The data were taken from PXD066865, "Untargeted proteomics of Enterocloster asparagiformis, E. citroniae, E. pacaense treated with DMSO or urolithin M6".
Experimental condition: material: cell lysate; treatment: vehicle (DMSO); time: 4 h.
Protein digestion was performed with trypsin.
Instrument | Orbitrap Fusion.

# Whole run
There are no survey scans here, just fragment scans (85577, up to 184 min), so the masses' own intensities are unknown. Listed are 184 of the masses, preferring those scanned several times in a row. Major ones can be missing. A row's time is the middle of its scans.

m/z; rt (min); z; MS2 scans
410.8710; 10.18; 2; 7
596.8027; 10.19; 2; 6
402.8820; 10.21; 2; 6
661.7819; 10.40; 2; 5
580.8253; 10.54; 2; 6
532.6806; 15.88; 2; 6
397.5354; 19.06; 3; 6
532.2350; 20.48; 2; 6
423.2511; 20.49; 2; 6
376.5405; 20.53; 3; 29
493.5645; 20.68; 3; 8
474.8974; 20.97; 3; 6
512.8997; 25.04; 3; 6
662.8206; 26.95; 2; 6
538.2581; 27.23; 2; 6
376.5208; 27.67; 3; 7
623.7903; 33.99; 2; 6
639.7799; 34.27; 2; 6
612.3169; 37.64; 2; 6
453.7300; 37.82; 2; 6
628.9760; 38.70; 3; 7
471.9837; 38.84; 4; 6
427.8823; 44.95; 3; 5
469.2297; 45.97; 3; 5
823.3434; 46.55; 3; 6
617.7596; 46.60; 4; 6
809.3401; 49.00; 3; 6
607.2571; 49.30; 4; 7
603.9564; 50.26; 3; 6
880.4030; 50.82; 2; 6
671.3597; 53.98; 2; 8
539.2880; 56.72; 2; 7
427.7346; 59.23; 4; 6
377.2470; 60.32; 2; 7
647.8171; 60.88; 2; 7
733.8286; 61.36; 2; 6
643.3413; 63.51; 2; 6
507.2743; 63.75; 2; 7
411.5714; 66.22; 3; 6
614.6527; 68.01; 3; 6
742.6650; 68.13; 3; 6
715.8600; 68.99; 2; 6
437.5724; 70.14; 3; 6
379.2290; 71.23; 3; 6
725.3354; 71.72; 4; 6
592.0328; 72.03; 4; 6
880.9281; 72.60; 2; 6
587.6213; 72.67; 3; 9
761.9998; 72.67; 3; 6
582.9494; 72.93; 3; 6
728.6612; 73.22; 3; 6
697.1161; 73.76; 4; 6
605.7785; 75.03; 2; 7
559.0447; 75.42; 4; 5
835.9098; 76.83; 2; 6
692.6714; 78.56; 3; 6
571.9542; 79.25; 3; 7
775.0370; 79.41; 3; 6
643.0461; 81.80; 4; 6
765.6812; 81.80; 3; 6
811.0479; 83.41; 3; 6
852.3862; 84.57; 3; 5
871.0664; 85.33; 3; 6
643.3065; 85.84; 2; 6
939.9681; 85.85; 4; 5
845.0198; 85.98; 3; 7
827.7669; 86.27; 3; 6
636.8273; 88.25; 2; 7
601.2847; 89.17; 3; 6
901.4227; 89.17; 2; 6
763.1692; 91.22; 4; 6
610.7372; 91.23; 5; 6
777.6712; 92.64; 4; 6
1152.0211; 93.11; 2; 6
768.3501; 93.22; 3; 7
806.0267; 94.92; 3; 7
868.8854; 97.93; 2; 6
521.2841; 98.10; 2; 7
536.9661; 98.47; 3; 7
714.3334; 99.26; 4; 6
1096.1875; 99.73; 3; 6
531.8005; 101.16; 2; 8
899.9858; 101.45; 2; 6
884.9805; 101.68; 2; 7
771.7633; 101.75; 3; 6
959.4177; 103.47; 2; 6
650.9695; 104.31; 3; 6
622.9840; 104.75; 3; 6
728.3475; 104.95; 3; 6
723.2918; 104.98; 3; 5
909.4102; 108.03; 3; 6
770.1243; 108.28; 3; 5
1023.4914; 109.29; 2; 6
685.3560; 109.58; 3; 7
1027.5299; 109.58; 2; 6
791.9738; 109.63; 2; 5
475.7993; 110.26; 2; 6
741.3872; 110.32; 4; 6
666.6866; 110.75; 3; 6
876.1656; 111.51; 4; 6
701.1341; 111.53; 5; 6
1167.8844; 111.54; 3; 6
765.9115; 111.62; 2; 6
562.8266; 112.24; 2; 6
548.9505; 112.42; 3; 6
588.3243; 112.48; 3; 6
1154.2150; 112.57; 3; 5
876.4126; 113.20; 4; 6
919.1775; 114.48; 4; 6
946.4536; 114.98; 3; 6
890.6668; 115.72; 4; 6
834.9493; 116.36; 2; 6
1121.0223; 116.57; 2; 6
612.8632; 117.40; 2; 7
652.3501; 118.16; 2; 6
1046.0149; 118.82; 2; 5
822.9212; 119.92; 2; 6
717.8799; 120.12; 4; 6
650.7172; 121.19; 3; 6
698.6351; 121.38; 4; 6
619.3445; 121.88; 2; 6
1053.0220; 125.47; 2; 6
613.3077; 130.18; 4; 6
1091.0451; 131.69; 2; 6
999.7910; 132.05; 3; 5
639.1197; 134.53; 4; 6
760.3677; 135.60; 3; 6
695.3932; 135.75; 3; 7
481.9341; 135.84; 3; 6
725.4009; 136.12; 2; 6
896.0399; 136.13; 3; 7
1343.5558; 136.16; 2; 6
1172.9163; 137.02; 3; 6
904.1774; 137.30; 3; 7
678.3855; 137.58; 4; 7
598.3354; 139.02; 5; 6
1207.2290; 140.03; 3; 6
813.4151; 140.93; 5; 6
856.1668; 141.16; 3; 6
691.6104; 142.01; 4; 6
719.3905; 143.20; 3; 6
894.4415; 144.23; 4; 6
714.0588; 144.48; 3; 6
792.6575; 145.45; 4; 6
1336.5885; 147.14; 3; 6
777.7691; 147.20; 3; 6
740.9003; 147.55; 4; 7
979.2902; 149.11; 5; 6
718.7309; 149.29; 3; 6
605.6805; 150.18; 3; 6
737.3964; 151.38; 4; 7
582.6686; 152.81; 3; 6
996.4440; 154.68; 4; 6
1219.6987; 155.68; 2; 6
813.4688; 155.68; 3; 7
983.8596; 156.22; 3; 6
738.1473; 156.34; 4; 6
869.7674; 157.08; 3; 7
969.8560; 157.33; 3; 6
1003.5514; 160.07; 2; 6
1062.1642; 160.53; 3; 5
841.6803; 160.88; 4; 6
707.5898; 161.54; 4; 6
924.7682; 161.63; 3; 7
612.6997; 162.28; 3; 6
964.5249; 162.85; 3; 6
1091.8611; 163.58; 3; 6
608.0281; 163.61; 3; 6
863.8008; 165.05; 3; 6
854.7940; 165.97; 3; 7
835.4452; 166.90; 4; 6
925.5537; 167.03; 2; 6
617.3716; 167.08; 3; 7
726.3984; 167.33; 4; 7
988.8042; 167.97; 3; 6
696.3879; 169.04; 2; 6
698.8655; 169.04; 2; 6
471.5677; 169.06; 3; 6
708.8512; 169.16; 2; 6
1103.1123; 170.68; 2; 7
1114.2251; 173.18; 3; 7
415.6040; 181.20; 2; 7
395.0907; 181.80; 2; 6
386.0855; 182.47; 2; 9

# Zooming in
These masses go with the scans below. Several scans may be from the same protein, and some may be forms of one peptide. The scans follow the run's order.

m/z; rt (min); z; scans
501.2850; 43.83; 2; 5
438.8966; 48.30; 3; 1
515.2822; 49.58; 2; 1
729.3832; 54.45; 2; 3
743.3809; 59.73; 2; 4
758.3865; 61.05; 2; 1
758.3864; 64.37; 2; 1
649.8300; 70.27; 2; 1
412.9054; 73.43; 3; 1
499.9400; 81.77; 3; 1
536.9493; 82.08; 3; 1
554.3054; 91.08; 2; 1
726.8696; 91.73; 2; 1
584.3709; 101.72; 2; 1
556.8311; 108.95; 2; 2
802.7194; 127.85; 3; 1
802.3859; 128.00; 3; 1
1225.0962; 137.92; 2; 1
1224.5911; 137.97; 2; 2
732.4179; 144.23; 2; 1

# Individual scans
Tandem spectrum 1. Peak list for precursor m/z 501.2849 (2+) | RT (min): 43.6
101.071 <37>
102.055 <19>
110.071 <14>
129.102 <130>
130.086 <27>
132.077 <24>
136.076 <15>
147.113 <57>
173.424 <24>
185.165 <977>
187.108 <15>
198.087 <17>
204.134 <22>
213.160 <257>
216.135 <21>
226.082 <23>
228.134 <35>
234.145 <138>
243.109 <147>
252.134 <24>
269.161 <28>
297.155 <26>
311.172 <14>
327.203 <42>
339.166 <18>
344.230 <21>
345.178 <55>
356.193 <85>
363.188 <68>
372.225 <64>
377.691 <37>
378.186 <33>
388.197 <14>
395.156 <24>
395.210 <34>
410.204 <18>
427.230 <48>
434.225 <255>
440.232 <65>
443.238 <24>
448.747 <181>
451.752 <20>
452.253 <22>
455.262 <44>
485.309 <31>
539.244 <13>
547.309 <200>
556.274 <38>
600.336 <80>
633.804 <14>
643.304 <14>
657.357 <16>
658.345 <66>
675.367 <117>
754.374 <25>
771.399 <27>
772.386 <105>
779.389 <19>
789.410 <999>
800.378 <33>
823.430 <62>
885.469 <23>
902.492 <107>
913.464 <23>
Fragment assignments: y1 +K 147.113, y2 +S 234.145, y3 +E 363.188, y4 +A 434.225, y5 +I 547.309, y6 +Q 675.367, y7 +N 789.410, y7++ 395.210, y8 +I 902.492, y8++ 451.752, b2 +VI 213.160, b3 +N 327.203, b4 +Q 455.262, y1-H2O 129.102, y1-NH3 130.086, y2-H2O 216.135, y3-H2O 345.178, y6-H2O 657.357, y6-NH3 658.345, y7-H2O 771.399, y7-NH3 772.386, y8-NH3 885.469, y8-NH3++ 443.238, a2 185.165, IN internal 228.134, NQ internal 243.109, INQ internal 356.193, NQIA internal 427.230, Imm-Q 101.071, Imm-E 102.055, y8++ iso1 452.253
Peptide: VINQIAESK
Confidence: almost certain, 99%
Close rivals: nothing close
Protein: Large ribosomal subunit protein uL10 (rplJ, C0DBQ7, [Clostridium] asparagiforme)

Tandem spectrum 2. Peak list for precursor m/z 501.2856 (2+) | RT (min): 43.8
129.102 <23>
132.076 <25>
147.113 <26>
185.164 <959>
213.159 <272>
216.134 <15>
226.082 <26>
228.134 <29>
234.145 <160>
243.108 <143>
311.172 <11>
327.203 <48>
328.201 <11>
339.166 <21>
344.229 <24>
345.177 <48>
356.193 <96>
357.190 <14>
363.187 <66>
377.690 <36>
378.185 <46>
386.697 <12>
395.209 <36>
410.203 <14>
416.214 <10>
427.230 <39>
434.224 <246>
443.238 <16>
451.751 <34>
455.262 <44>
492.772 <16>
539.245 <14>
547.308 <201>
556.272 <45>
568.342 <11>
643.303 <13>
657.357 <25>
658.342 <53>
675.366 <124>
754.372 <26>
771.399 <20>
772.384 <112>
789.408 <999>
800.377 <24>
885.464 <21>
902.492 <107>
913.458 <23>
Same precursor as scan 1 and at about the same time. The peaks in common include scan 1's y3, y4, y5, y6, y7, y7++, y8 and y8++.
Fragment assignments: y1 +K 147.113, y2 +S 234.145, y3 +E 363.187, y4 +A 434.224, y5 +I 547.308, y6 +Q 675.366, y7 +N 789.408, y7++ 395.209, y8 +I 902.492, y8++ 451.751, b2 +VI 213.159, b3 +N 327.203, b4 +Q 455.262, b5 +I 568.342, y1-H2O 129.102, y2-H2O 216.134, y3-H2O 345.177, y4-H2O 416.214, y6-H2O 657.357, y6-NH3 658.342, y7-H2O 771.399, y7-NH3 772.384, y7-NH3++ 386.697, y8-NH3 885.464, y8-NH3++ 443.238, a2 185.164, precursor-NH3++ 492.772, IN internal 228.134, NQ internal 243.108, INQ internal 356.193, NQIA internal 427.230
Peptide: VINQIAESK
Confidence: almost certain, 99%
Close rivals: nothing close
Protein: Large ribosomal subunit protein uL10 (rplJ, C0DBQ7, [Clostridium] asparagiforme)

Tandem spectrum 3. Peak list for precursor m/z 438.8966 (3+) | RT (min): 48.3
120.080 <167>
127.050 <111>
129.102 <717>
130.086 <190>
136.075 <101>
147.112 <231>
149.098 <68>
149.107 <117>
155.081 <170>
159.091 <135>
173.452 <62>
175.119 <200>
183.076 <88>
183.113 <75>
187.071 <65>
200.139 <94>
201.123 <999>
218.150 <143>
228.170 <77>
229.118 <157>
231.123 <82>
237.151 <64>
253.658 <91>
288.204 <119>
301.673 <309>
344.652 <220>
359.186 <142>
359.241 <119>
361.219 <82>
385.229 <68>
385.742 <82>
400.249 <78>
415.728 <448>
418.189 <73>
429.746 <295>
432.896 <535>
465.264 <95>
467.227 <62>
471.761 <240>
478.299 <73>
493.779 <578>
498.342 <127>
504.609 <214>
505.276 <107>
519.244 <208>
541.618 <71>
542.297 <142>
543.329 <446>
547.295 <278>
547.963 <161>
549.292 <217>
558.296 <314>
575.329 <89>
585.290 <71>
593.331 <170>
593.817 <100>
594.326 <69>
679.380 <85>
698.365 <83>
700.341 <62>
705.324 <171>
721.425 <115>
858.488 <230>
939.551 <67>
Fragment assignments: y1 +R 175.119, y4++ +AAR 237.151, y5++ +E 301.673, y6++ +D 359.186, y7++ +I 415.728, y8++ +V 465.264, y9++ +G 493.779, y10++ +E 558.296, y11++ +A 593.817, y3-NH3 385.229, y6-NH3 700.341, y10-H2O++ 549.292, b2-NH3 183.076, b5-H2O 467.227, precursor-H2O+++ 432.896
Peptide: QAEGVIDEAARR
Confidence: almost certain, 99%
Close rivals: nothing close
Protein: Ferredoxin (ABID13_002796, A0ABV2FYP3, Enterocloster citroniae)

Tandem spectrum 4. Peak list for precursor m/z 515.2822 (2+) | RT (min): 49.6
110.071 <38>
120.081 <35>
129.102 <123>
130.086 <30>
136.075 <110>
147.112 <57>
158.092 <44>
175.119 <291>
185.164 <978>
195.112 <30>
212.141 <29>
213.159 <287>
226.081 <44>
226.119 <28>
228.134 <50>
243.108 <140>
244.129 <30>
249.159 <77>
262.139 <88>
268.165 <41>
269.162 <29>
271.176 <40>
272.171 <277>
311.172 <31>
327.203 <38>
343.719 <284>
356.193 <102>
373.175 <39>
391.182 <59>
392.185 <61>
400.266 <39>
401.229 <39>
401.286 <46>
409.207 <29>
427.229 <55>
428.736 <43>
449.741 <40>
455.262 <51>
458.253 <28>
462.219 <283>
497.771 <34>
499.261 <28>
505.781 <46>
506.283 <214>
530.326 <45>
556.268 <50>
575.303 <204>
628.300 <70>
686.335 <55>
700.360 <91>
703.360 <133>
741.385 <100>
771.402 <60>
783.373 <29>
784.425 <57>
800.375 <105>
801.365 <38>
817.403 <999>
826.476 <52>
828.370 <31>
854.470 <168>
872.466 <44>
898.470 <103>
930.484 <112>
Compared with scan 2, the neutral mass is about 27.99 Da heavier. The peaks in common include scan 2's b2, b3, b4 and y1. Moved by the same mass: scan 2's y2 to 262.139, y3 to 391.182, y4 to 462.219, y5 to 575.303, y6 to 703.360.
Fragment assignments: y1 +K 147.112, y2 +S[Formyl] 262.139, y3 +E 391.182, y4 +A 462.219, y5 +I 575.303, y6 +Q 703.360, y7 +N 817.403, y7++ 409.207, y8 +I 930.484, b2 +VI 213.159, b3 +N 327.203, b4 +Q 455.262, y1-H2O 129.102, y1-NH3 130.086, y2-H2O 244.129, y3-H2O 373.175, y6-NH3 686.335, y7-NH3 800.375, a2 185.164, IN internal 228.134, NQ internal 243.108, INQ internal 356.193, NQIA internal 427.229
Peptide: VINQIAES[Formyl]K
Confidence: highly likely, 90%
Close rivals: nothing close
Protein: Large ribosomal subunit protein uL10 (rplJ, C0DBQ7, [Clostridium] asparagiforme)

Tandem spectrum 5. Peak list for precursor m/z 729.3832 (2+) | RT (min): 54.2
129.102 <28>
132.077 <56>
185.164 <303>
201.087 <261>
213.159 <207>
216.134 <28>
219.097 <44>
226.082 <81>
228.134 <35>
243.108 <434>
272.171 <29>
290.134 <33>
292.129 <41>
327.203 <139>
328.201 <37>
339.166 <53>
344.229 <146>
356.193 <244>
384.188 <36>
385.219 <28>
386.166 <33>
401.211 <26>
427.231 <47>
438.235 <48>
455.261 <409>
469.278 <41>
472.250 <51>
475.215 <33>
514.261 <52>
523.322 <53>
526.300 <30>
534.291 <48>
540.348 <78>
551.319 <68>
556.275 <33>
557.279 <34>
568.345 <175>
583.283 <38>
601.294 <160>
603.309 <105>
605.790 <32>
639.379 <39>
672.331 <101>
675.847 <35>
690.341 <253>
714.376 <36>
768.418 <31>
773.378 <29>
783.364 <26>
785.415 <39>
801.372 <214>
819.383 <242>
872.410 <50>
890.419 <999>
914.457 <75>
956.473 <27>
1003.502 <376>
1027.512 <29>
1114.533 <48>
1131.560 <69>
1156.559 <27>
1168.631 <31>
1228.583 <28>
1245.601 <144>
Relative to scan 2, this peptide measures about 456.20 Da heavier. Recurring here: that scan's b2, b3, b4 and b5. Moved by the same mass: scan 2's y1 to 603.309 (y7 here), y2 to 690.341 (y8 here), y3 to 819.383 (y9 here), y4 to 890.419 (y10 here), y5 to 1003.502 (y11 here).
Fragment assignments: y2 +EA 219.097, y3 +A 290.134, y6 +GGA 475.215, y7 +K 603.309, y8 +S 690.341, y9 +E 819.383, y10 +A 890.419, y11 +I 1003.502, y12 +Q 1131.560, y13 +N 1245.601, b2 +VI 213.159, b3 +N 327.203, b4 +Q 455.261, b5 +I 568.345, b6 +A 639.379, b7 +E 768.418, b12 1168.631, y2-H2O 201.087, y8-H2O 672.331, y9-H2O 801.372, y10-H2O 872.410, y12-NH3 1114.533, y12-H2O++ 557.279, y13-NH3 1228.583, b4-NH3 438.235, b5-NH3 551.319, b14-H2O++ 675.847, a2 185.164, a5 540.348, SK internal 216.134, IN internal 228.134, NQ internal 243.108, INQ internal 356.193, NQIA internal 427.231, INQI internal 469.278
Peptide: VINQIAESKGGAAEA
Confidence: almost certain, 99%
Close rivals: nothing close
Protein: Large ribosomal subunit protein uL10 (rplJ, C0DBQ7, [Clostridium] asparagiforme)

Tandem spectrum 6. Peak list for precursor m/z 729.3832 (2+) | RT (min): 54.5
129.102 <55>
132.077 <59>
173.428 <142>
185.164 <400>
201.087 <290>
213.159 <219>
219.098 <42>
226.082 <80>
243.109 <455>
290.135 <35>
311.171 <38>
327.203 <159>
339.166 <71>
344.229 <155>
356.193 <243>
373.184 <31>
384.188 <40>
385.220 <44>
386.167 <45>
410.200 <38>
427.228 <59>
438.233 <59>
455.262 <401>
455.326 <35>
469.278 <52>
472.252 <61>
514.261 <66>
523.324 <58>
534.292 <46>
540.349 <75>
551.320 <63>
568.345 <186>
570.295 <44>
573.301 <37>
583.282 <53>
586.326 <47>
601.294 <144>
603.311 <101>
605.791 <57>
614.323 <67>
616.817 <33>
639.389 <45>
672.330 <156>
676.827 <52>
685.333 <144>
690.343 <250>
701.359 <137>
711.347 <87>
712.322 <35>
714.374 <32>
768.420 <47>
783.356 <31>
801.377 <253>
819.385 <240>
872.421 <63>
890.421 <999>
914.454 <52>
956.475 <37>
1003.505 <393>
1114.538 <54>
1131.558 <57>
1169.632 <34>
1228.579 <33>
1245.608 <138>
Same precursor as scan 5 and at about the same time. The peaks in common include scan 5's y3, y7, y8, y9, y10, y11, y12 and y13.
Fragment assignments: y2 +EA 219.098, y3 +A 290.135, y7 603.311, y8 +S 690.343, y9 +E 819.385, y9++ 410.200, y10 +A 890.421, y11 +I 1003.505, y12 +Q 1131.558, y13 +N 1245.608, b2 +VI 213.159, b3 +N 327.203, b4 +Q 455.262, b5 +I 568.345, b6 +A 639.389, b7 +E 768.420, y2-H2O 201.087, y8-H2O 672.330, y9-H2O 801.377, y12-NH3 1114.538, y13-NH3 1228.579, b4-NH3 438.233, b5-NH3 551.320, a2 185.164, a5 540.349, NQ internal 243.109, INQ internal 356.193, NQIA internal 427.228, INQI internal 469.278
Peptide: VINQIAESKGGAAEA
Confidence: almost certain, 99%
Close rivals: nothing close
Protein: Large ribosomal subunit protein uL10 (rplJ, C0DBQ7, [Clostridium] asparagiforme)

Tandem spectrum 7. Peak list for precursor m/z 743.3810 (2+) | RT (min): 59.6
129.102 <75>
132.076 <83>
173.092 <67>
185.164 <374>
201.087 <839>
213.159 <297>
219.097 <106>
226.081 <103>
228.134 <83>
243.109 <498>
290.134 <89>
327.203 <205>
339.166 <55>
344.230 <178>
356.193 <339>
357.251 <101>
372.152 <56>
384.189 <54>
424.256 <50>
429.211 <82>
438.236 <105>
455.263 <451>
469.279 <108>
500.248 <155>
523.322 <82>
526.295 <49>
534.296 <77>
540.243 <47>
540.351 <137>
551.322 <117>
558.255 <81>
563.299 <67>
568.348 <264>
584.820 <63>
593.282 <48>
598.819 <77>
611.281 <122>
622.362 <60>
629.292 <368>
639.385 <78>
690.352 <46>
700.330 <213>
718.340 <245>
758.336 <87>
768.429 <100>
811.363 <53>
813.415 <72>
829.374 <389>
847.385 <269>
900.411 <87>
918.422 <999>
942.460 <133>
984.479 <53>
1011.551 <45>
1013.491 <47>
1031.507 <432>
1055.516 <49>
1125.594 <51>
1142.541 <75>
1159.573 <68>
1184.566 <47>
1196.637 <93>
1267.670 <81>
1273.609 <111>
Compared with scan 5, the neutral mass is about 28.00 Da heavier. The peaks in common include that scan's b2, b3, b4, b5, b6, b7, y2 and y3. Shifted by that mass: scan 5's b12 to 1196.637, y8 to 718.340, y9 to 847.385, y10 to 918.422, y11 to 1031.507.
Fragment assignments: y2 +EA 219.097, y3 +A 290.134, y8 718.340, y9 +E 847.385, y10 +A 918.422, y11 +I 1031.507, y12 +Q 1159.573, y13 +N 1273.609, b2 +VI 213.159, b3 +N 327.203, b4 +Q 455.263, b5 +I 568.348, b6 +A 639.385, b7 +E 768.429, b9 +S[Formyl]K 1011.551, b11 +GG 1125.594, b11++ 563.299, b12 +A 1196.637, b12++ 598.819, b13 +A 1267.670, y2-H2O 201.087, y8-H2O 700.330, y9-H2O 829.374, y10-H2O 900.411, y11-H2O 1013.491, y12-NH3 1142.541, b4-NH3 438.236, b5-NH3 551.322, b6-NH3 622.362, b14-NH3++ 690.352, a2 185.164, a5 540.351, IN internal 228.134, NQ internal 243.109, INQ internal 356.193, INQI internal 469.279
Peptide: VINQIAES[Formyl]KGGAAEA
Confidence: highly likely, 90%
Close rivals: nothing close
Protein: Large ribosomal subunit protein uL10 (rplJ, C0DBQ7, [Clostridium] asparagiforme)

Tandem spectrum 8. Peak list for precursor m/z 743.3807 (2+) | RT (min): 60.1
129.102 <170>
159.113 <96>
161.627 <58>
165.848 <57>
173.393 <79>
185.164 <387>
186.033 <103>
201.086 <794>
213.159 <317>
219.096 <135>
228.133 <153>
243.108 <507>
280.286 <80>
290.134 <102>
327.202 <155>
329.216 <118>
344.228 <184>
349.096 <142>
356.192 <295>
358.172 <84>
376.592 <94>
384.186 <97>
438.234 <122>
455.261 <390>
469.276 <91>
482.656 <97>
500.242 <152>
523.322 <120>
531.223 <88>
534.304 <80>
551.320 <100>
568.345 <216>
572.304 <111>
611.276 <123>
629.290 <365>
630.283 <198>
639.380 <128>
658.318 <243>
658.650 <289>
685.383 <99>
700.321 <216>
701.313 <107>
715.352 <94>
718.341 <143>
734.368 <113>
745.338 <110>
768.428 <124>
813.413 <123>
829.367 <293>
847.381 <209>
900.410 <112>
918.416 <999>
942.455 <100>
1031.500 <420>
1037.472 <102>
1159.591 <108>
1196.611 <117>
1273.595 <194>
The same precursor as scan 7 and at about the same time. The peaks in common include scan 7's b12, y2, y3, y8, y9, y10, y11 and y13.
Fragment assignments: y2 +EA 219.096, y3 +A 290.134, y8 718.341, y9 +E 847.381, y10 +A 918.416, y11 +I 1031.500, y13 +NQ 1273.595, b2 +VI 213.159, b3 +N 327.202, b4 +Q 455.261, b5 +I 568.345, b6 +A 639.380, b7 +E 768.428, b12 1196.611, y2-H2O 201.086, y8-H2O 700.321, y8-NH3 701.313, y9-H2O 829.367, y10-H2O 900.410, b4-NH3 438.234, b5-NH3 551.320, a2 185.164, precursor-H2O++ 734.368, IN internal 228.133, NQ internal 243.108, INQ internal 356.192, S[Formyl]KGG internal 358.172, INQI internal 469.276
Peptide: VINQIAES[Formyl]KGGAAEA
Confidence: highly likely, 85%
Close rivals: nothing close
Protein: Large ribosomal subunit protein uL10 (rplJ, C0DBQ7, [Clostridium] asparagiforme)

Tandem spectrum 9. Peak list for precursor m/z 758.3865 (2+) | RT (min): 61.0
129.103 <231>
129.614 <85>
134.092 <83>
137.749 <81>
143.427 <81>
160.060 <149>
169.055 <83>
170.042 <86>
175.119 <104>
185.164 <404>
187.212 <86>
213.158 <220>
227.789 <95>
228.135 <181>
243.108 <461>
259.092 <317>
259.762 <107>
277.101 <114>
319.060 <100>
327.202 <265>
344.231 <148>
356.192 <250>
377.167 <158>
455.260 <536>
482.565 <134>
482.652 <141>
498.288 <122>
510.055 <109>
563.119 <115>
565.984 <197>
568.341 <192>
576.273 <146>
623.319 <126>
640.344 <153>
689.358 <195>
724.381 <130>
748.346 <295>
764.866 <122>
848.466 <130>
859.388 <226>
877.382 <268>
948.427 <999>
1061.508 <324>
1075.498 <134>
Fragment assignments: no assignments
Peptide: no reliable match

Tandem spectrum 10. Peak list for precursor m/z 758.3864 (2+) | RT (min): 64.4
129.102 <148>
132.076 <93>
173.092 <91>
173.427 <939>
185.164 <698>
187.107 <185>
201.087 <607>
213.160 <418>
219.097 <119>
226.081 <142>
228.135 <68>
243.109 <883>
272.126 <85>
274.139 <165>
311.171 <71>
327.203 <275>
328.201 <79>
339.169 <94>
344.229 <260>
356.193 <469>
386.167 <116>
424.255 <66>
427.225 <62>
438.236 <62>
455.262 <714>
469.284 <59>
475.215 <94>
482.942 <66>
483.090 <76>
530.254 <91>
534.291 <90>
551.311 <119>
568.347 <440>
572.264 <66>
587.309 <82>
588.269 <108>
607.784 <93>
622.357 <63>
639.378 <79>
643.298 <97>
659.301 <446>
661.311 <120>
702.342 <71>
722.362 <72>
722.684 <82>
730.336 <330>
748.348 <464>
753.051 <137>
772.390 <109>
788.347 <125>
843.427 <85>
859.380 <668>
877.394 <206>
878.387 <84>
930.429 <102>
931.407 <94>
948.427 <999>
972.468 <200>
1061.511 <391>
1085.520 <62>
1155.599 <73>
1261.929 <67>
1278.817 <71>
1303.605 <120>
Relative to scan 5, this peptide measures about 58.01 Da heavier. Shared peaks include that scan's b2, b3, b4, b5, b6, y2 and y6. Moved by the same mass: that scan's y7 to 661.311, y8 to 748.348, y9 to 877.394, y10 to 948.427, y11 to 1061.511.
Fragment assignments: y2 +EA 219.097, y6 475.215, y7 +K[Carboxymethyl] 661.311, y8 +S 748.348, y9 +E 877.394, y10 +A 948.427, y11 +I 1061.511, y13 +NQ 1303.605, b2 +VI 213.160, b3 +N 327.203, b4 +Q 455.262, b5 +I 568.347, b6 +A 639.378, b11 1155.599, y2-H2O 201.087, y3-H2O 272.126, y7-H2O 643.298, y8-H2O 730.336, y9-H2O 859.380, y10-NH3 931.407, b4-NH3 438.236, b6-NH3 622.357, a2 185.164, IN internal 228.135, NQ internal 243.109, SK[Carboxymethyl] internal 274.139, INQ internal 356.193
Peptide: VINQIAESK[Carboxymethyl]GGAAEA
Confidence: more likely than not, 75%
Close rivals: nothing close
Protein: Large ribosomal subunit protein uL10 (rplJ, C0DBQ7, [Clostridium] asparagiforme), if the peptide is right

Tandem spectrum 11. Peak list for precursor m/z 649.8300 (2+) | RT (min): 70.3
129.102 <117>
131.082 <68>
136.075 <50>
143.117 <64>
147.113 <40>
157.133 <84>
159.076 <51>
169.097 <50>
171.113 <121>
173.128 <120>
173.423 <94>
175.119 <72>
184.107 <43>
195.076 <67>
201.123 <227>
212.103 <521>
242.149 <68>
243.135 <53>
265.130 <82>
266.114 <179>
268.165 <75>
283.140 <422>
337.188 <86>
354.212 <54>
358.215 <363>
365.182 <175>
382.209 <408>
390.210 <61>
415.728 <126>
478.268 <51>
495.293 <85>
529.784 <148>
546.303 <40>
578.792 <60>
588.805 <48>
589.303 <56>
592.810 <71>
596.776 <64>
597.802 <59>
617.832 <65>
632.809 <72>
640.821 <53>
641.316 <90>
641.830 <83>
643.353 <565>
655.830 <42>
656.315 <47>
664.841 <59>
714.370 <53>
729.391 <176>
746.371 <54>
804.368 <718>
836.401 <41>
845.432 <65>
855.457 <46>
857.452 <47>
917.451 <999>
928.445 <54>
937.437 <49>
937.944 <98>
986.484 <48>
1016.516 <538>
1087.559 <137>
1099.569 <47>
Fragment assignments: y1 +R 175.119, y4 +SAG 390.210, y6 +GV 546.303, y7 +P 643.353, y8 +C[+58.0055] 804.368, y9 +I 917.451, y10 +V 1016.516, y11 +A 1087.559, y12++ +P 592.810, b2 +NP 212.103, b3 +A 283.140, b4 +V 382.209, b5 +I 495.293, b6 +C[+58.0055] 656.315, b2-NH3 195.076, b3-H2O 265.130, b3-NH3 266.114, b4-NH3 365.182, b5-NH3 478.268, a2 184.107, a4 354.212, precursor-H2O++ 640.821, precursor-NH3++ 641.316, SA-CO internal 131.082, AV-CO internal 143.117, SA internal 159.076, PA internal 169.097, AV internal 171.113, PAV internal 268.165
Peptide: NPAVIC[+58.0055]PGVSAGR
Confidence: highly likely, 90%
Close rivals: nothing close
Protein: D-isomer specific 2-hydroxyacid dehydrogenase, catalytic domain protein (CLOSTASPAR_06792, C0DBY5, [Clostridium] asparagiforme)

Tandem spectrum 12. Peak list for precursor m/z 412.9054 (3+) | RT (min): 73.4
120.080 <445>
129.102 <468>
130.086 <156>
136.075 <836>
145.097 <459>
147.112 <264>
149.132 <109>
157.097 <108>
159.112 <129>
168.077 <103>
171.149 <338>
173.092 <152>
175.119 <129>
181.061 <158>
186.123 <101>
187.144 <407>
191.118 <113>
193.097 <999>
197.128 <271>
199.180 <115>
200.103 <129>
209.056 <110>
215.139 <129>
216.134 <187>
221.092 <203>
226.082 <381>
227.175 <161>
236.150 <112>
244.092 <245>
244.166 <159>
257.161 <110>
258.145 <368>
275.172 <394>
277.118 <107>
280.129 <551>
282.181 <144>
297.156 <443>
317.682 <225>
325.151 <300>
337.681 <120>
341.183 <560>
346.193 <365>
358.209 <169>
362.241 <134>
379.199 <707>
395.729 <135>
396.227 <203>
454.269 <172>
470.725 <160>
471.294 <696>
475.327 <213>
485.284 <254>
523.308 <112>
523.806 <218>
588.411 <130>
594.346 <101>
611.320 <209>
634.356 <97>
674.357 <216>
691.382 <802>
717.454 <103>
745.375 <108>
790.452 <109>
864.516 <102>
Fragment assignments: y1 +K 147.112, y3 +SK 362.241, y4 +L 475.327, y5 +L 588.411, y6 +E 717.454, y7 +F 864.516, b2 +TA 173.092, y1-H2O 129.102, y1-NH3 130.086, y9-H2O++ 523.308, y9-NH3++ 523.806, a2 145.097, Imm-F 120.080
Peptide: TAQAFELLSKK isolated at M+1
Confidence: almost certain, 98%
Close rivals: nothing close
Protein: D-isomer specific 2-hydroxyacid dehydrogenase, catalytic domain protein (CLOSTASPAR_06792, C0DBY5, [Clostridium] asparagiforme)

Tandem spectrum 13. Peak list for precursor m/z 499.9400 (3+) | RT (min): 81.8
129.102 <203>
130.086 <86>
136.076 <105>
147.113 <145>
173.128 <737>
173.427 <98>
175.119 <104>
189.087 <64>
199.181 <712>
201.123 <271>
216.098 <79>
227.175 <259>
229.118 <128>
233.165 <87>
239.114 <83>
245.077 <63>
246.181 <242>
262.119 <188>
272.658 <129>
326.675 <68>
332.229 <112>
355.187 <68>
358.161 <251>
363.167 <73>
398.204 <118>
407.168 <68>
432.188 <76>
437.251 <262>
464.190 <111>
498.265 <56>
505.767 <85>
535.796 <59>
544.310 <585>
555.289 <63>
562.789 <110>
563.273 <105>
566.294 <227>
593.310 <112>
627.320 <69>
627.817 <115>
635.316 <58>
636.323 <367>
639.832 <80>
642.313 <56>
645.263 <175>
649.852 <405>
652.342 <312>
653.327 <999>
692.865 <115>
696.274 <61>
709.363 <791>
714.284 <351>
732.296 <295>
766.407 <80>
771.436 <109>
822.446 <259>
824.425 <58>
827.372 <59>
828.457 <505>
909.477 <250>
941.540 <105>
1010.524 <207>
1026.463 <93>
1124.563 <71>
Fragment assignments: y1 +K 147.113, y2 +V 246.181, y4 +HD 498.265, y5 +G 555.289, y6 +P 652.342, y6++ 326.675, y7 +G 709.363, y7++ 355.187, y8 +I 822.446, y9 +S 909.477, y10 +T 1010.524, y10++ 505.767, y11 +N 1124.563, y11++ 562.789, y12++ +F 636.323, y13++ +L 692.865, b2 +IL 227.175, y1-H2O 129.102, y1-NH3 130.086, y6-NH3 635.316, y12-H2O++ 627.320, b7-H2O 771.436, b8-H2O 828.457, a2 199.181, SI-CO internal 173.128, TS internal 189.087, SI internal 201.123, NT internal 216.098, FN internal 262.119, FNT internal 363.167, PGHD internal 407.168
Peptide: ILFNTSIGPGHDVK
Confidence: almost certain, 99%
Close rivals: nothing close
Protein: D-isomer specific 2-hydroxyacid dehydrogenase, catalytic domain protein (CLOSTASPAR_06792, C0DBY5, [Clostridium] asparagiforme)

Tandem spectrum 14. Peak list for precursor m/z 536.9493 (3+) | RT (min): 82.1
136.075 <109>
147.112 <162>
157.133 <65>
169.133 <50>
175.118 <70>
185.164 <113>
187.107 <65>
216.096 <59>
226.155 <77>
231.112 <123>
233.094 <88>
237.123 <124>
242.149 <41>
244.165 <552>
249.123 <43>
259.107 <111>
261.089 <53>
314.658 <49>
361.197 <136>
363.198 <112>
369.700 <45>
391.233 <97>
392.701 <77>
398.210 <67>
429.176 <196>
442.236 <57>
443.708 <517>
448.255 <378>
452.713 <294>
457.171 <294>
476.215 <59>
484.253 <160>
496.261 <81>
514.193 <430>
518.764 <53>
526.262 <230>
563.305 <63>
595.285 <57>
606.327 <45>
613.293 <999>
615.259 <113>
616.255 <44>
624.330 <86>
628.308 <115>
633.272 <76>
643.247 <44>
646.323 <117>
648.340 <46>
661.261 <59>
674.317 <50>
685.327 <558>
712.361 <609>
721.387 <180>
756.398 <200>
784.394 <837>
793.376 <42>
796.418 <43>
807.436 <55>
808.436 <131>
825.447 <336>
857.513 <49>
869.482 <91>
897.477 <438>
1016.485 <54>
Fragment assignments: y1 +R 175.118, y3 +TS 363.198, y4 +Y 526.262, y5 +S 613.293, y6 +V 712.361, y7 +L 825.447, b4 442.236, b6 +AD 628.308, b6++ 314.658, b7 +G 685.327, b8 +V 784.394, b8++ 392.701, b9 +L 897.477, y5-H2O 595.285, y7-H2O 807.436, a8 756.398, a9 869.482, VS internal 187.107, Imm-Y 136.075
Peptide: RIGDADGVLVSYTSR
Confidence: almost certain, 99%
Close rivals: nothing close
Protein: D-isomer specific 2-hydroxyacid dehydrogenase, catalytic domain protein (CLOSTASPAR_06792, C0DBY5, [Clostridium] asparagiforme)

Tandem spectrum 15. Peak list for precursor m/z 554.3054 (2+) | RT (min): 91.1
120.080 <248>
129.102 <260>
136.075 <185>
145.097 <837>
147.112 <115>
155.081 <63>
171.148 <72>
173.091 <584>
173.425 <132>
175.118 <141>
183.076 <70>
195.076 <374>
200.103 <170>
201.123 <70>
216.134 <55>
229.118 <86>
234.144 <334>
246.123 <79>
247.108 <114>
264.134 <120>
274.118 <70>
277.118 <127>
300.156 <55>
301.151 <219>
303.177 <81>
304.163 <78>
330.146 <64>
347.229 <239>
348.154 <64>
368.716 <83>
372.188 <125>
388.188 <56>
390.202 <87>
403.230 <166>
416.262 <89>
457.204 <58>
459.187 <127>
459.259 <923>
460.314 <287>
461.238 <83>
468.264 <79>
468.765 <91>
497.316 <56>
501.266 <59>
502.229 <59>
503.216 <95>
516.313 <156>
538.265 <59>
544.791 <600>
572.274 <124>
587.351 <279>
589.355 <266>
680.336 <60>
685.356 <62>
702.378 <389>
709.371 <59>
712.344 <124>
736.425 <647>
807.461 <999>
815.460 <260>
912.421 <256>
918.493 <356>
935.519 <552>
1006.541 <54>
Fragment assignments: y1 +K 147.112, y2 +S 234.144, y3 +L 347.229, y4 +L 460.314, y5 +E 589.355, y6 +F 736.425, y6++ 368.716, y7 +A 807.461, y8 +Q 935.519, y8++ 468.264, b2 +TA 173.091, b3 +Q 301.151, b4 +A 372.188, y1-H2O 129.102, y2-H2O 216.134, y8-NH3 918.493, y8-H2O++ 459.259, b2-H2O 155.081, b5-NH3 502.229, a2 145.097, AQ internal 200.103, LS internal 201.123, FE internal 277.118, AFE-H2O internal 330.146, AFE internal 348.154, FEL internal 390.202, AFEL internal 461.238, Imm-F 120.080, y8++ iso1 468.765
Peptide: TAQAFELLSK
Confidence: almost certain, 99%
Close rivals: nothing close
Protein: D-isomer specific 2-hydroxyacid dehydrogenase, catalytic domain protein (CLOSTASPAR_06792, C0DBY5, [Clostridium] asparagiforme)
Probably mixed in: QYLDALVER (2+, m/z 553.80): y1 175.118, y2 304.163, y3 403.230, y4 516.313, y5 587.351, y6 702.378, y7 815.460

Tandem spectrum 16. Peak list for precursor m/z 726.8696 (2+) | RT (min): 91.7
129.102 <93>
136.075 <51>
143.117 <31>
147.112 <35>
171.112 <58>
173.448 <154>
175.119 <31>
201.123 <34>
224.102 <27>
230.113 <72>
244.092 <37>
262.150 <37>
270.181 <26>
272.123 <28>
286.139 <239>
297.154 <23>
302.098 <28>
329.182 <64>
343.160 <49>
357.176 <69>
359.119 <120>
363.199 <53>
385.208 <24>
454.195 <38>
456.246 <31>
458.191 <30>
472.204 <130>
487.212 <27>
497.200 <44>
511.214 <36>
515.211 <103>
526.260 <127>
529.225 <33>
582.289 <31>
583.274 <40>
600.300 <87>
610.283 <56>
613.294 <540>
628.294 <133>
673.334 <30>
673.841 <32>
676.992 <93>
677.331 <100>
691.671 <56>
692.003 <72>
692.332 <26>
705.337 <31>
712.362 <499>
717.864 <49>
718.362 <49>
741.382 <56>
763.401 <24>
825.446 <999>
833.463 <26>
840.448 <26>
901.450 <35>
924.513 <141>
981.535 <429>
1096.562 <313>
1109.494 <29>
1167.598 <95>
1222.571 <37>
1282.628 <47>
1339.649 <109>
Compared with scan 14, this peptide measures about 156.10 Da lighter. Shared peaks include scan 14's y1, y3, y4, y5, y6 and y7. Shifted by that mass: scan 14's b4 to 286.139 (b3 here), b6 to 472.204 (b5 here), b7 to 529.225 (b6 here), b8 to 628.294 (b7 here), b9 to 741.382 (b8 here).
Fragment assignments: y1 +R 175.119, y2 +S 262.150, y3 +T 363.199, y4 +Y 526.260, y5 +S 613.294, y6 +V 712.362, y7 +L 825.446, y8 +V 924.513, y9 +G 981.535, y10 +D 1096.562, y11 +A 1167.598, y12 +D 1282.628, y13 +G 1339.649, b2 +IG 171.112, b3 +D 286.139, b4 +A 357.176, b5 +D 472.204, b6 +G 529.225, b7 +V 628.294, b8 +L 741.382, b9 +V 840.448, b5-H2O 454.195, b6-H2O 511.214, b7-H2O 610.283, a2 143.117, a4 329.182, a7 600.300, precursor-H2O++ 717.864, precursor-NH3++ 718.362, GDA internal 244.092, GVL internal 270.181, DGV internal 272.123, DAD internal 302.098, ADGV internal 343.160, GDAD internal 359.119, DGVL internal 385.208, Imm-Y 136.075
Peptide: IGDADGVLVSYTSR
Confidence: almost certain, 99%
Close rivals: nothing close
Protein: D-isomer specific 2-hydroxyacid dehydrogenase, catalytic domain protein (CLOSTASPAR_06792, C0DBY5, [Clostridium] asparagiforme)

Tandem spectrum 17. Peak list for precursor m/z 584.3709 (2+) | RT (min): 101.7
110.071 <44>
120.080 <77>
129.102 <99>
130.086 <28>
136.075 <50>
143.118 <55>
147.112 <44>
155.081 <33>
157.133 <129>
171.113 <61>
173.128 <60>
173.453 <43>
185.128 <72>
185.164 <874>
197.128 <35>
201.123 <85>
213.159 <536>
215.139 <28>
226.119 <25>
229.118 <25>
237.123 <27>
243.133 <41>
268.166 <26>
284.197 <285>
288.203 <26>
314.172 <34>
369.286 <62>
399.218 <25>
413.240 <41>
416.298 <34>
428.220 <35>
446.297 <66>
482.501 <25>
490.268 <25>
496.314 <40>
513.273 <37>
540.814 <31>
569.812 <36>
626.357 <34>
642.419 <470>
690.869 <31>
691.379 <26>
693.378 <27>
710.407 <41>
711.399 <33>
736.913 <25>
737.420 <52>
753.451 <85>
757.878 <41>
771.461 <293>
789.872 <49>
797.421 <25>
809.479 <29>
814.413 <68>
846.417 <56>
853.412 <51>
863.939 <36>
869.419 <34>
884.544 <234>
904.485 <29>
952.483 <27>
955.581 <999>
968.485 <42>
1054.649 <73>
Fragment assignments: y1 +K 147.112, y4 +SLV 446.297, y6 +PV 642.419, y7 +E 771.461, y8 +I 884.544, y9 +A 955.581, y10 +V 1054.649, b2 +IV 213.159, b3 +A 284.197, b8 809.479, y1-H2O 129.102, y1-NH3 130.086, y7-H2O 753.451, a2 185.164, VA-CO internal 143.118, AI-CO internal 157.133, VA internal 171.113, SL-CO internal 173.128, AI internal 185.128, PV internal 197.128, SL internal 201.123, IE-CO internal 215.139, IE internal 243.133, AIE internal 314.172, VAIE internal 413.240, PVSLV internal 496.314
Peptide: IVAIEPVSLVK
Confidence: almost certain, 99%
Close rivals: nothing close
Protein: D-isomer specific 2-hydroxyacid dehydrogenase, catalytic domain protein (CLOSTASPAR_06792, C0DBY5, [Clostridium] asparagiforme)

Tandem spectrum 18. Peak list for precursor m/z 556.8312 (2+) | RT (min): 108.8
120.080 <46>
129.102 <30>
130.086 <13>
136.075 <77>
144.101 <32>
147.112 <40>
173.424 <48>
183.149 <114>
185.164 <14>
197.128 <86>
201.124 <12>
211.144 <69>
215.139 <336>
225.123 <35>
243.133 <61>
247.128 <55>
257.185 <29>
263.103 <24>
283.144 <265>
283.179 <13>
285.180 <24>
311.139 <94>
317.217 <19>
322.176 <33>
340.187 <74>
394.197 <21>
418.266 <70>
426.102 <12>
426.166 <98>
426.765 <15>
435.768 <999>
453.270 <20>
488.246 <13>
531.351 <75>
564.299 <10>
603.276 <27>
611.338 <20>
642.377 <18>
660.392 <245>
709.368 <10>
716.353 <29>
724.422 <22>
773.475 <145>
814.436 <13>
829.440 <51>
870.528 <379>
Fragment assignments: y1 +K 147.112, y3 +GL 317.217, y4 +T 418.266, y5 +I 531.351, y6 +E 660.392, y7 +L 773.475, y8 +P 870.528, y8++ 435.768, b2 +EL 243.133, b3 +P 340.187, b4 +L 453.270, y1-H2O 129.102, y1-NH3 130.086, y6-H2O 642.377, y8-H2O++ 426.765, b2-H2O 225.123, b3-H2O 322.176, b5-H2O 564.299, a2 215.139, LP-CO internal 183.149, LP internal 211.144, PLEITG internal 611.338
Peptide: ELPLEITGLK
Confidence: almost certain, 99%
Close rivals: nothing close
Protein: D-isomer specific 2-hydroxyacid dehydrogenase, catalytic domain protein (CLOSTASPAR_06792, C0DBY5, [Clostridium] asparagiforme)

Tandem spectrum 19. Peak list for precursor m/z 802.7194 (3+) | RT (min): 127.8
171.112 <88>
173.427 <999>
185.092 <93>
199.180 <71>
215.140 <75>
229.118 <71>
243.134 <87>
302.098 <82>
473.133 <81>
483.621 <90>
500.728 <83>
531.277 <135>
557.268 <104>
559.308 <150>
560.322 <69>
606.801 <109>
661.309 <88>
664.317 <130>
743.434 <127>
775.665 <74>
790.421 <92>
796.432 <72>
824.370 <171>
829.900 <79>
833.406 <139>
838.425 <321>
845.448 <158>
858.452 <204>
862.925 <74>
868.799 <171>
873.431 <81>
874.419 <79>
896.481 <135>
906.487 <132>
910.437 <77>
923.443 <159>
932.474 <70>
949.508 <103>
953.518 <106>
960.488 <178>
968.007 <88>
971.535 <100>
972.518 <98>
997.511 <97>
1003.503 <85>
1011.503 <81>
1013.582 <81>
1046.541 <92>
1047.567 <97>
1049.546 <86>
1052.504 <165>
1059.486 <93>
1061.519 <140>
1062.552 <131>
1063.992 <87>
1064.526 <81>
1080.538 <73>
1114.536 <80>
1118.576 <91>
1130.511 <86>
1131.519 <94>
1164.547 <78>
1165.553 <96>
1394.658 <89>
Fragment assignments: y5 661.309, y6 +Y 824.370, y7 +V 923.443, y9 +IE 1165.553, y11 +TQ 1394.658, y14++ +PAL 838.425, y16++ +PF 960.488, b3 +ADD 302.098, y14-NH3++ 829.900
Peptide: ADDPSPFPALTQIEVYGYEHR isolated at M+1
Confidence: highly likely, 90%
Close rivals: nothing close
Protein: Carbohydrate-binding protein (ABID13_000573, A0AA41K6N5, Enterocloster citroniae)

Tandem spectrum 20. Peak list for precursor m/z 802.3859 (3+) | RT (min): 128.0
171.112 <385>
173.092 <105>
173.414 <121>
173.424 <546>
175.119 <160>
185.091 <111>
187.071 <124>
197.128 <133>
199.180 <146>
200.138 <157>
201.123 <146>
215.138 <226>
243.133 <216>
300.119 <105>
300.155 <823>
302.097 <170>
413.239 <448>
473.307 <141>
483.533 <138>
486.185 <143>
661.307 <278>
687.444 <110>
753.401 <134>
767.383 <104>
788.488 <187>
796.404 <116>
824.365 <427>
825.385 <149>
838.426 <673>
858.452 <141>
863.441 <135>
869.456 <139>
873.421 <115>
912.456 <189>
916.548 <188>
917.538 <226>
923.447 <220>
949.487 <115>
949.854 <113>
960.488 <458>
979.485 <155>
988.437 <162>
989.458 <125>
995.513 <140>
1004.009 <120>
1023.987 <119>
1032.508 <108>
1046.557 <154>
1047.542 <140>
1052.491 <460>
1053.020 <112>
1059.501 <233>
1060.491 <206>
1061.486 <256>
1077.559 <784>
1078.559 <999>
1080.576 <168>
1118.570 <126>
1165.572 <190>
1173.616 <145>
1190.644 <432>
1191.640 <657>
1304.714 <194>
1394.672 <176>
Fragment assignments: y1 +R 175.119, y5 661.307, y6 +Y 824.365, y7 +V 923.447, y8 +E 1052.491, y9 +I 1165.572, y11 +TQ 1394.672, y14++ +PAL 838.426, y16++ +PF 960.488, y17++ +S 1004.009, b2 +AD 187.071, b3 +D 302.097, b5 +PS 486.185, DPS internal 300.119
Peptide: ADDPSPFPALTQIEVYGYEHR
Confidence: almost certain, 99%
Close rivals: nothing close
Protein: Carbohydrate-binding protein (ABID13_000573, A0AA41K6N5, Enterocloster citroniae)

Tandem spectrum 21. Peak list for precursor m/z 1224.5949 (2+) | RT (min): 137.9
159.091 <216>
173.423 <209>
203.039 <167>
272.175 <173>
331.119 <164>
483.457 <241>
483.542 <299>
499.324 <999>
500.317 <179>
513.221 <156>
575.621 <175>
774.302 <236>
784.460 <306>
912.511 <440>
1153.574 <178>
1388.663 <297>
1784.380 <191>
Fragment assignments: y5 499.324, y8 +LGD 784.460, y10 +GA 912.511, y14 1388.663, a2 272.175, Imm-W 159.091
Peptide: WLNAGGNTFVC[+58.0055]DTVGALGDPALAK
Confidence: about even, 60%
Close rivals: nothing close
Protein: D-isomer specific 2-hydroxyacid dehydrogenase, catalytic domain protein (CLOSTASPAR_06792, C0DBY5, [Clostridium] asparagiforme), if the peptide is right

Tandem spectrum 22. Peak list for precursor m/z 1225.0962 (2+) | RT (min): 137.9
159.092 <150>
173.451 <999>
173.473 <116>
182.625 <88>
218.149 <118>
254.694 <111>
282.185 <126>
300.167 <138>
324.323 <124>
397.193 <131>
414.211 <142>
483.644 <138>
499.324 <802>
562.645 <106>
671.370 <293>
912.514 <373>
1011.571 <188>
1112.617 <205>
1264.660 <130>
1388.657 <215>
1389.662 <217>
Fragment assignments: y2 +AK 218.149, y5 +PAL 499.324, y7 +GD 671.370, y10 +GAL 912.514, y11 +V 1011.571, y12 +T 1112.617, y14 +C[+58.0055]D 1388.657, b2 +WL 300.167, b3 +N 414.211, b3-NH3 397.193, Imm-W 159.092, y14 iso1 1389.662
Peptide: WLNAGGNTFVC[+58.0055]DTVGALGDPALAK isolated at M+1
Confidence: highly likely, 90%
Close rivals: nothing close
Protein: D-isomer specific 2-hydroxyacid dehydrogenase, catalytic domain protein (CLOSTASPAR_06792, C0DBY5, [Clostridium] asparagiforme)

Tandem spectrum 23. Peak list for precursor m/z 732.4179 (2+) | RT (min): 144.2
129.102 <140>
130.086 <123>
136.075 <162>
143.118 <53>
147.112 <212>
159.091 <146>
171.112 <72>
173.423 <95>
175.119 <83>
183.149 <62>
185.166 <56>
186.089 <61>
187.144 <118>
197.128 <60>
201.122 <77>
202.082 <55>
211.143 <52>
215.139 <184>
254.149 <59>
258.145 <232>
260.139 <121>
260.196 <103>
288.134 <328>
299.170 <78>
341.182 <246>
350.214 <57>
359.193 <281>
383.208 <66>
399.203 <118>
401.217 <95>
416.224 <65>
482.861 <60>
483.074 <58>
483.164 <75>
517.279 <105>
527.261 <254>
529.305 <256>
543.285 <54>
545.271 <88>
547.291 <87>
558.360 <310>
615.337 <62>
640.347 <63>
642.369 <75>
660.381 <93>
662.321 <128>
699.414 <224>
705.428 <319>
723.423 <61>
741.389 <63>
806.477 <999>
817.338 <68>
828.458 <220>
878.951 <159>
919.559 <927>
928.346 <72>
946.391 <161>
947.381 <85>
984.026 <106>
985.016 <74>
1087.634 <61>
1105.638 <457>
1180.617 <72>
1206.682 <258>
Fragment assignments: y1 +K 147.112, y2 +I 260.196, y5 +GQL 558.360, y6 +F 705.428, y7 +T 806.477, y8 +L 919.559, y9 +W 1105.638, y10 +T 1206.682, b3 +SGI 258.145, b4 +T 359.193, b5 +W 545.271, y1-H2O 129.102, y1-NH3 130.086, y9-H2O 1087.634, b4-H2O 341.182, b5-H2O 527.261, b6-H2O 640.347, b7-H2O 741.389, a5 517.279, GI-CO internal 143.118, GI internal 171.112, GQ internal 186.089, IT-CO internal 187.144, IT-H2O internal 197.128, IT internal 215.139, TW-CO internal 260.139, TW internal 288.134, GQL internal 299.170, ITW-H2O internal 383.208, ITW internal 401.217, Imm-W 159.091
Peptide: SGITWLTFGQLIK
Confidence: almost certain, 99%
Close rivals: nothing close
Protein: Carbohydrate-binding protein (ABID13_000573, A0AA41K6N5, Enterocloster citroniae)

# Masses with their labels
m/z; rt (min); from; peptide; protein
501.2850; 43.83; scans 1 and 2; VINQIAESK; rplJ
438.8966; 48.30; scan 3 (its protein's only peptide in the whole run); QAEGVIDEAARR; Ferredoxin (A0ABV2FYP3) (rests on one peptide)
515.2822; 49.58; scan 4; VINQIAES[Formyl]K; rplJ
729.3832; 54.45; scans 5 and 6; VINQIAESKGGAAEA; rplJ
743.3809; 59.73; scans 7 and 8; VINQIAES[Formyl]KGGAAEA; rplJ
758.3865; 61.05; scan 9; unassigned; -
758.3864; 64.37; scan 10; VINQIAESK[Carboxymethyl]GGAAEA (uncertain); rplJ, if the peptide is right
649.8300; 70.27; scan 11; NPAVIC[+58.0055]PGVSAGR; D-isomer specific 2-hydroxyacid dehydrogenase, catalytic domain protein (C0DBY5)
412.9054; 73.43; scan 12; TAQAFELLSKK isolated at M+1; D-isomer specific 2-hydroxyacid dehydrogenase, catalytic domain protein (C0DBY5)
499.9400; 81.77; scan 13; ILFNTSIGPGHDVK; D-isomer specific 2-hydroxyacid dehydrogenase, catalytic domain protein (C0DBY5)
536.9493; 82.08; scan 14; RIGDADGVLVSYTSR; D-isomer specific 2-hydroxyacid dehydrogenase, catalytic domain protein (C0DBY5)
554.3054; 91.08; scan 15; TAQAFELLSK; D-isomer specific 2-hydroxyacid dehydrogenase, catalytic domain protein (C0DBY5)
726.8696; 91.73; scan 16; IGDADGVLVSYTSR; D-isomer specific 2-hydroxyacid dehydrogenase, catalytic domain protein (C0DBY5)
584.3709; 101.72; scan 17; IVAIEPVSLVK; D-isomer specific 2-hydroxyacid dehydrogenase, catalytic domain protein (C0DBY5)
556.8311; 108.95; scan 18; ELPLEITGLK; D-isomer specific 2-hydroxyacid dehydrogenase, catalytic domain protein (C0DBY5)
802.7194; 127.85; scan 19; ADDPSPFPALTQIEVYGYEHR isolated at M+1; Carbohydrate-binding protein (A0AA41K6N5)
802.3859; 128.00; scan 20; ADDPSPFPALTQIEVYGYEHR; Carbohydrate-binding protein (A0AA41K6N5)
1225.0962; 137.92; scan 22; WLNAGGNTFVC[+58.0055]DTVGALGDPALAK isolated at M+1; D-isomer specific 2-hydroxyacid dehydrogenase, catalytic domain protein (C0DBY5)
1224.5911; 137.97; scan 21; WLNAGGNTFVC[+58.0055]DTVGALGDPALAK (uncertain); D-isomer specific 2-hydroxyacid dehydrogenase, catalytic domain protein (C0DBY5), if the peptide is right
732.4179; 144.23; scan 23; SGITWLTFGQLIK; Carbohydrate-binding protein (A0AA41K6N5)

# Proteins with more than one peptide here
- Scans 1, 2, 4, 5, 6, 7 and 8: 2 peptides of Large ribosomal subunit protein uL10 (rplJ, C0DBQ7, [Clostridium] asparagiforme). These scans cover residues 152-166 of its 166 residues. Scan 10 may belong here too.
- Scans 11, 12, 13, 14, 15, 16, 17, 18 and 22: 9 peptides of D-isomer specific 2-hydroxyacid dehydrogenase, catalytic domain protein (CLOSTASPAR_06792, C0DBY5, [Clostridium] asparagiforme). These scans cover residues 5-15, 44-58, 132-141, 220-233 and 238-285 of its 297 residues. Scan 21 may belong here too.
- Scans 19, 20 and 23: 2 peptides of Carbohydrate-binding protein (ABID13_000573, A0AA41K6N5, Enterocloster citroniae). These scans cover residues 230-263 of its 263 residues.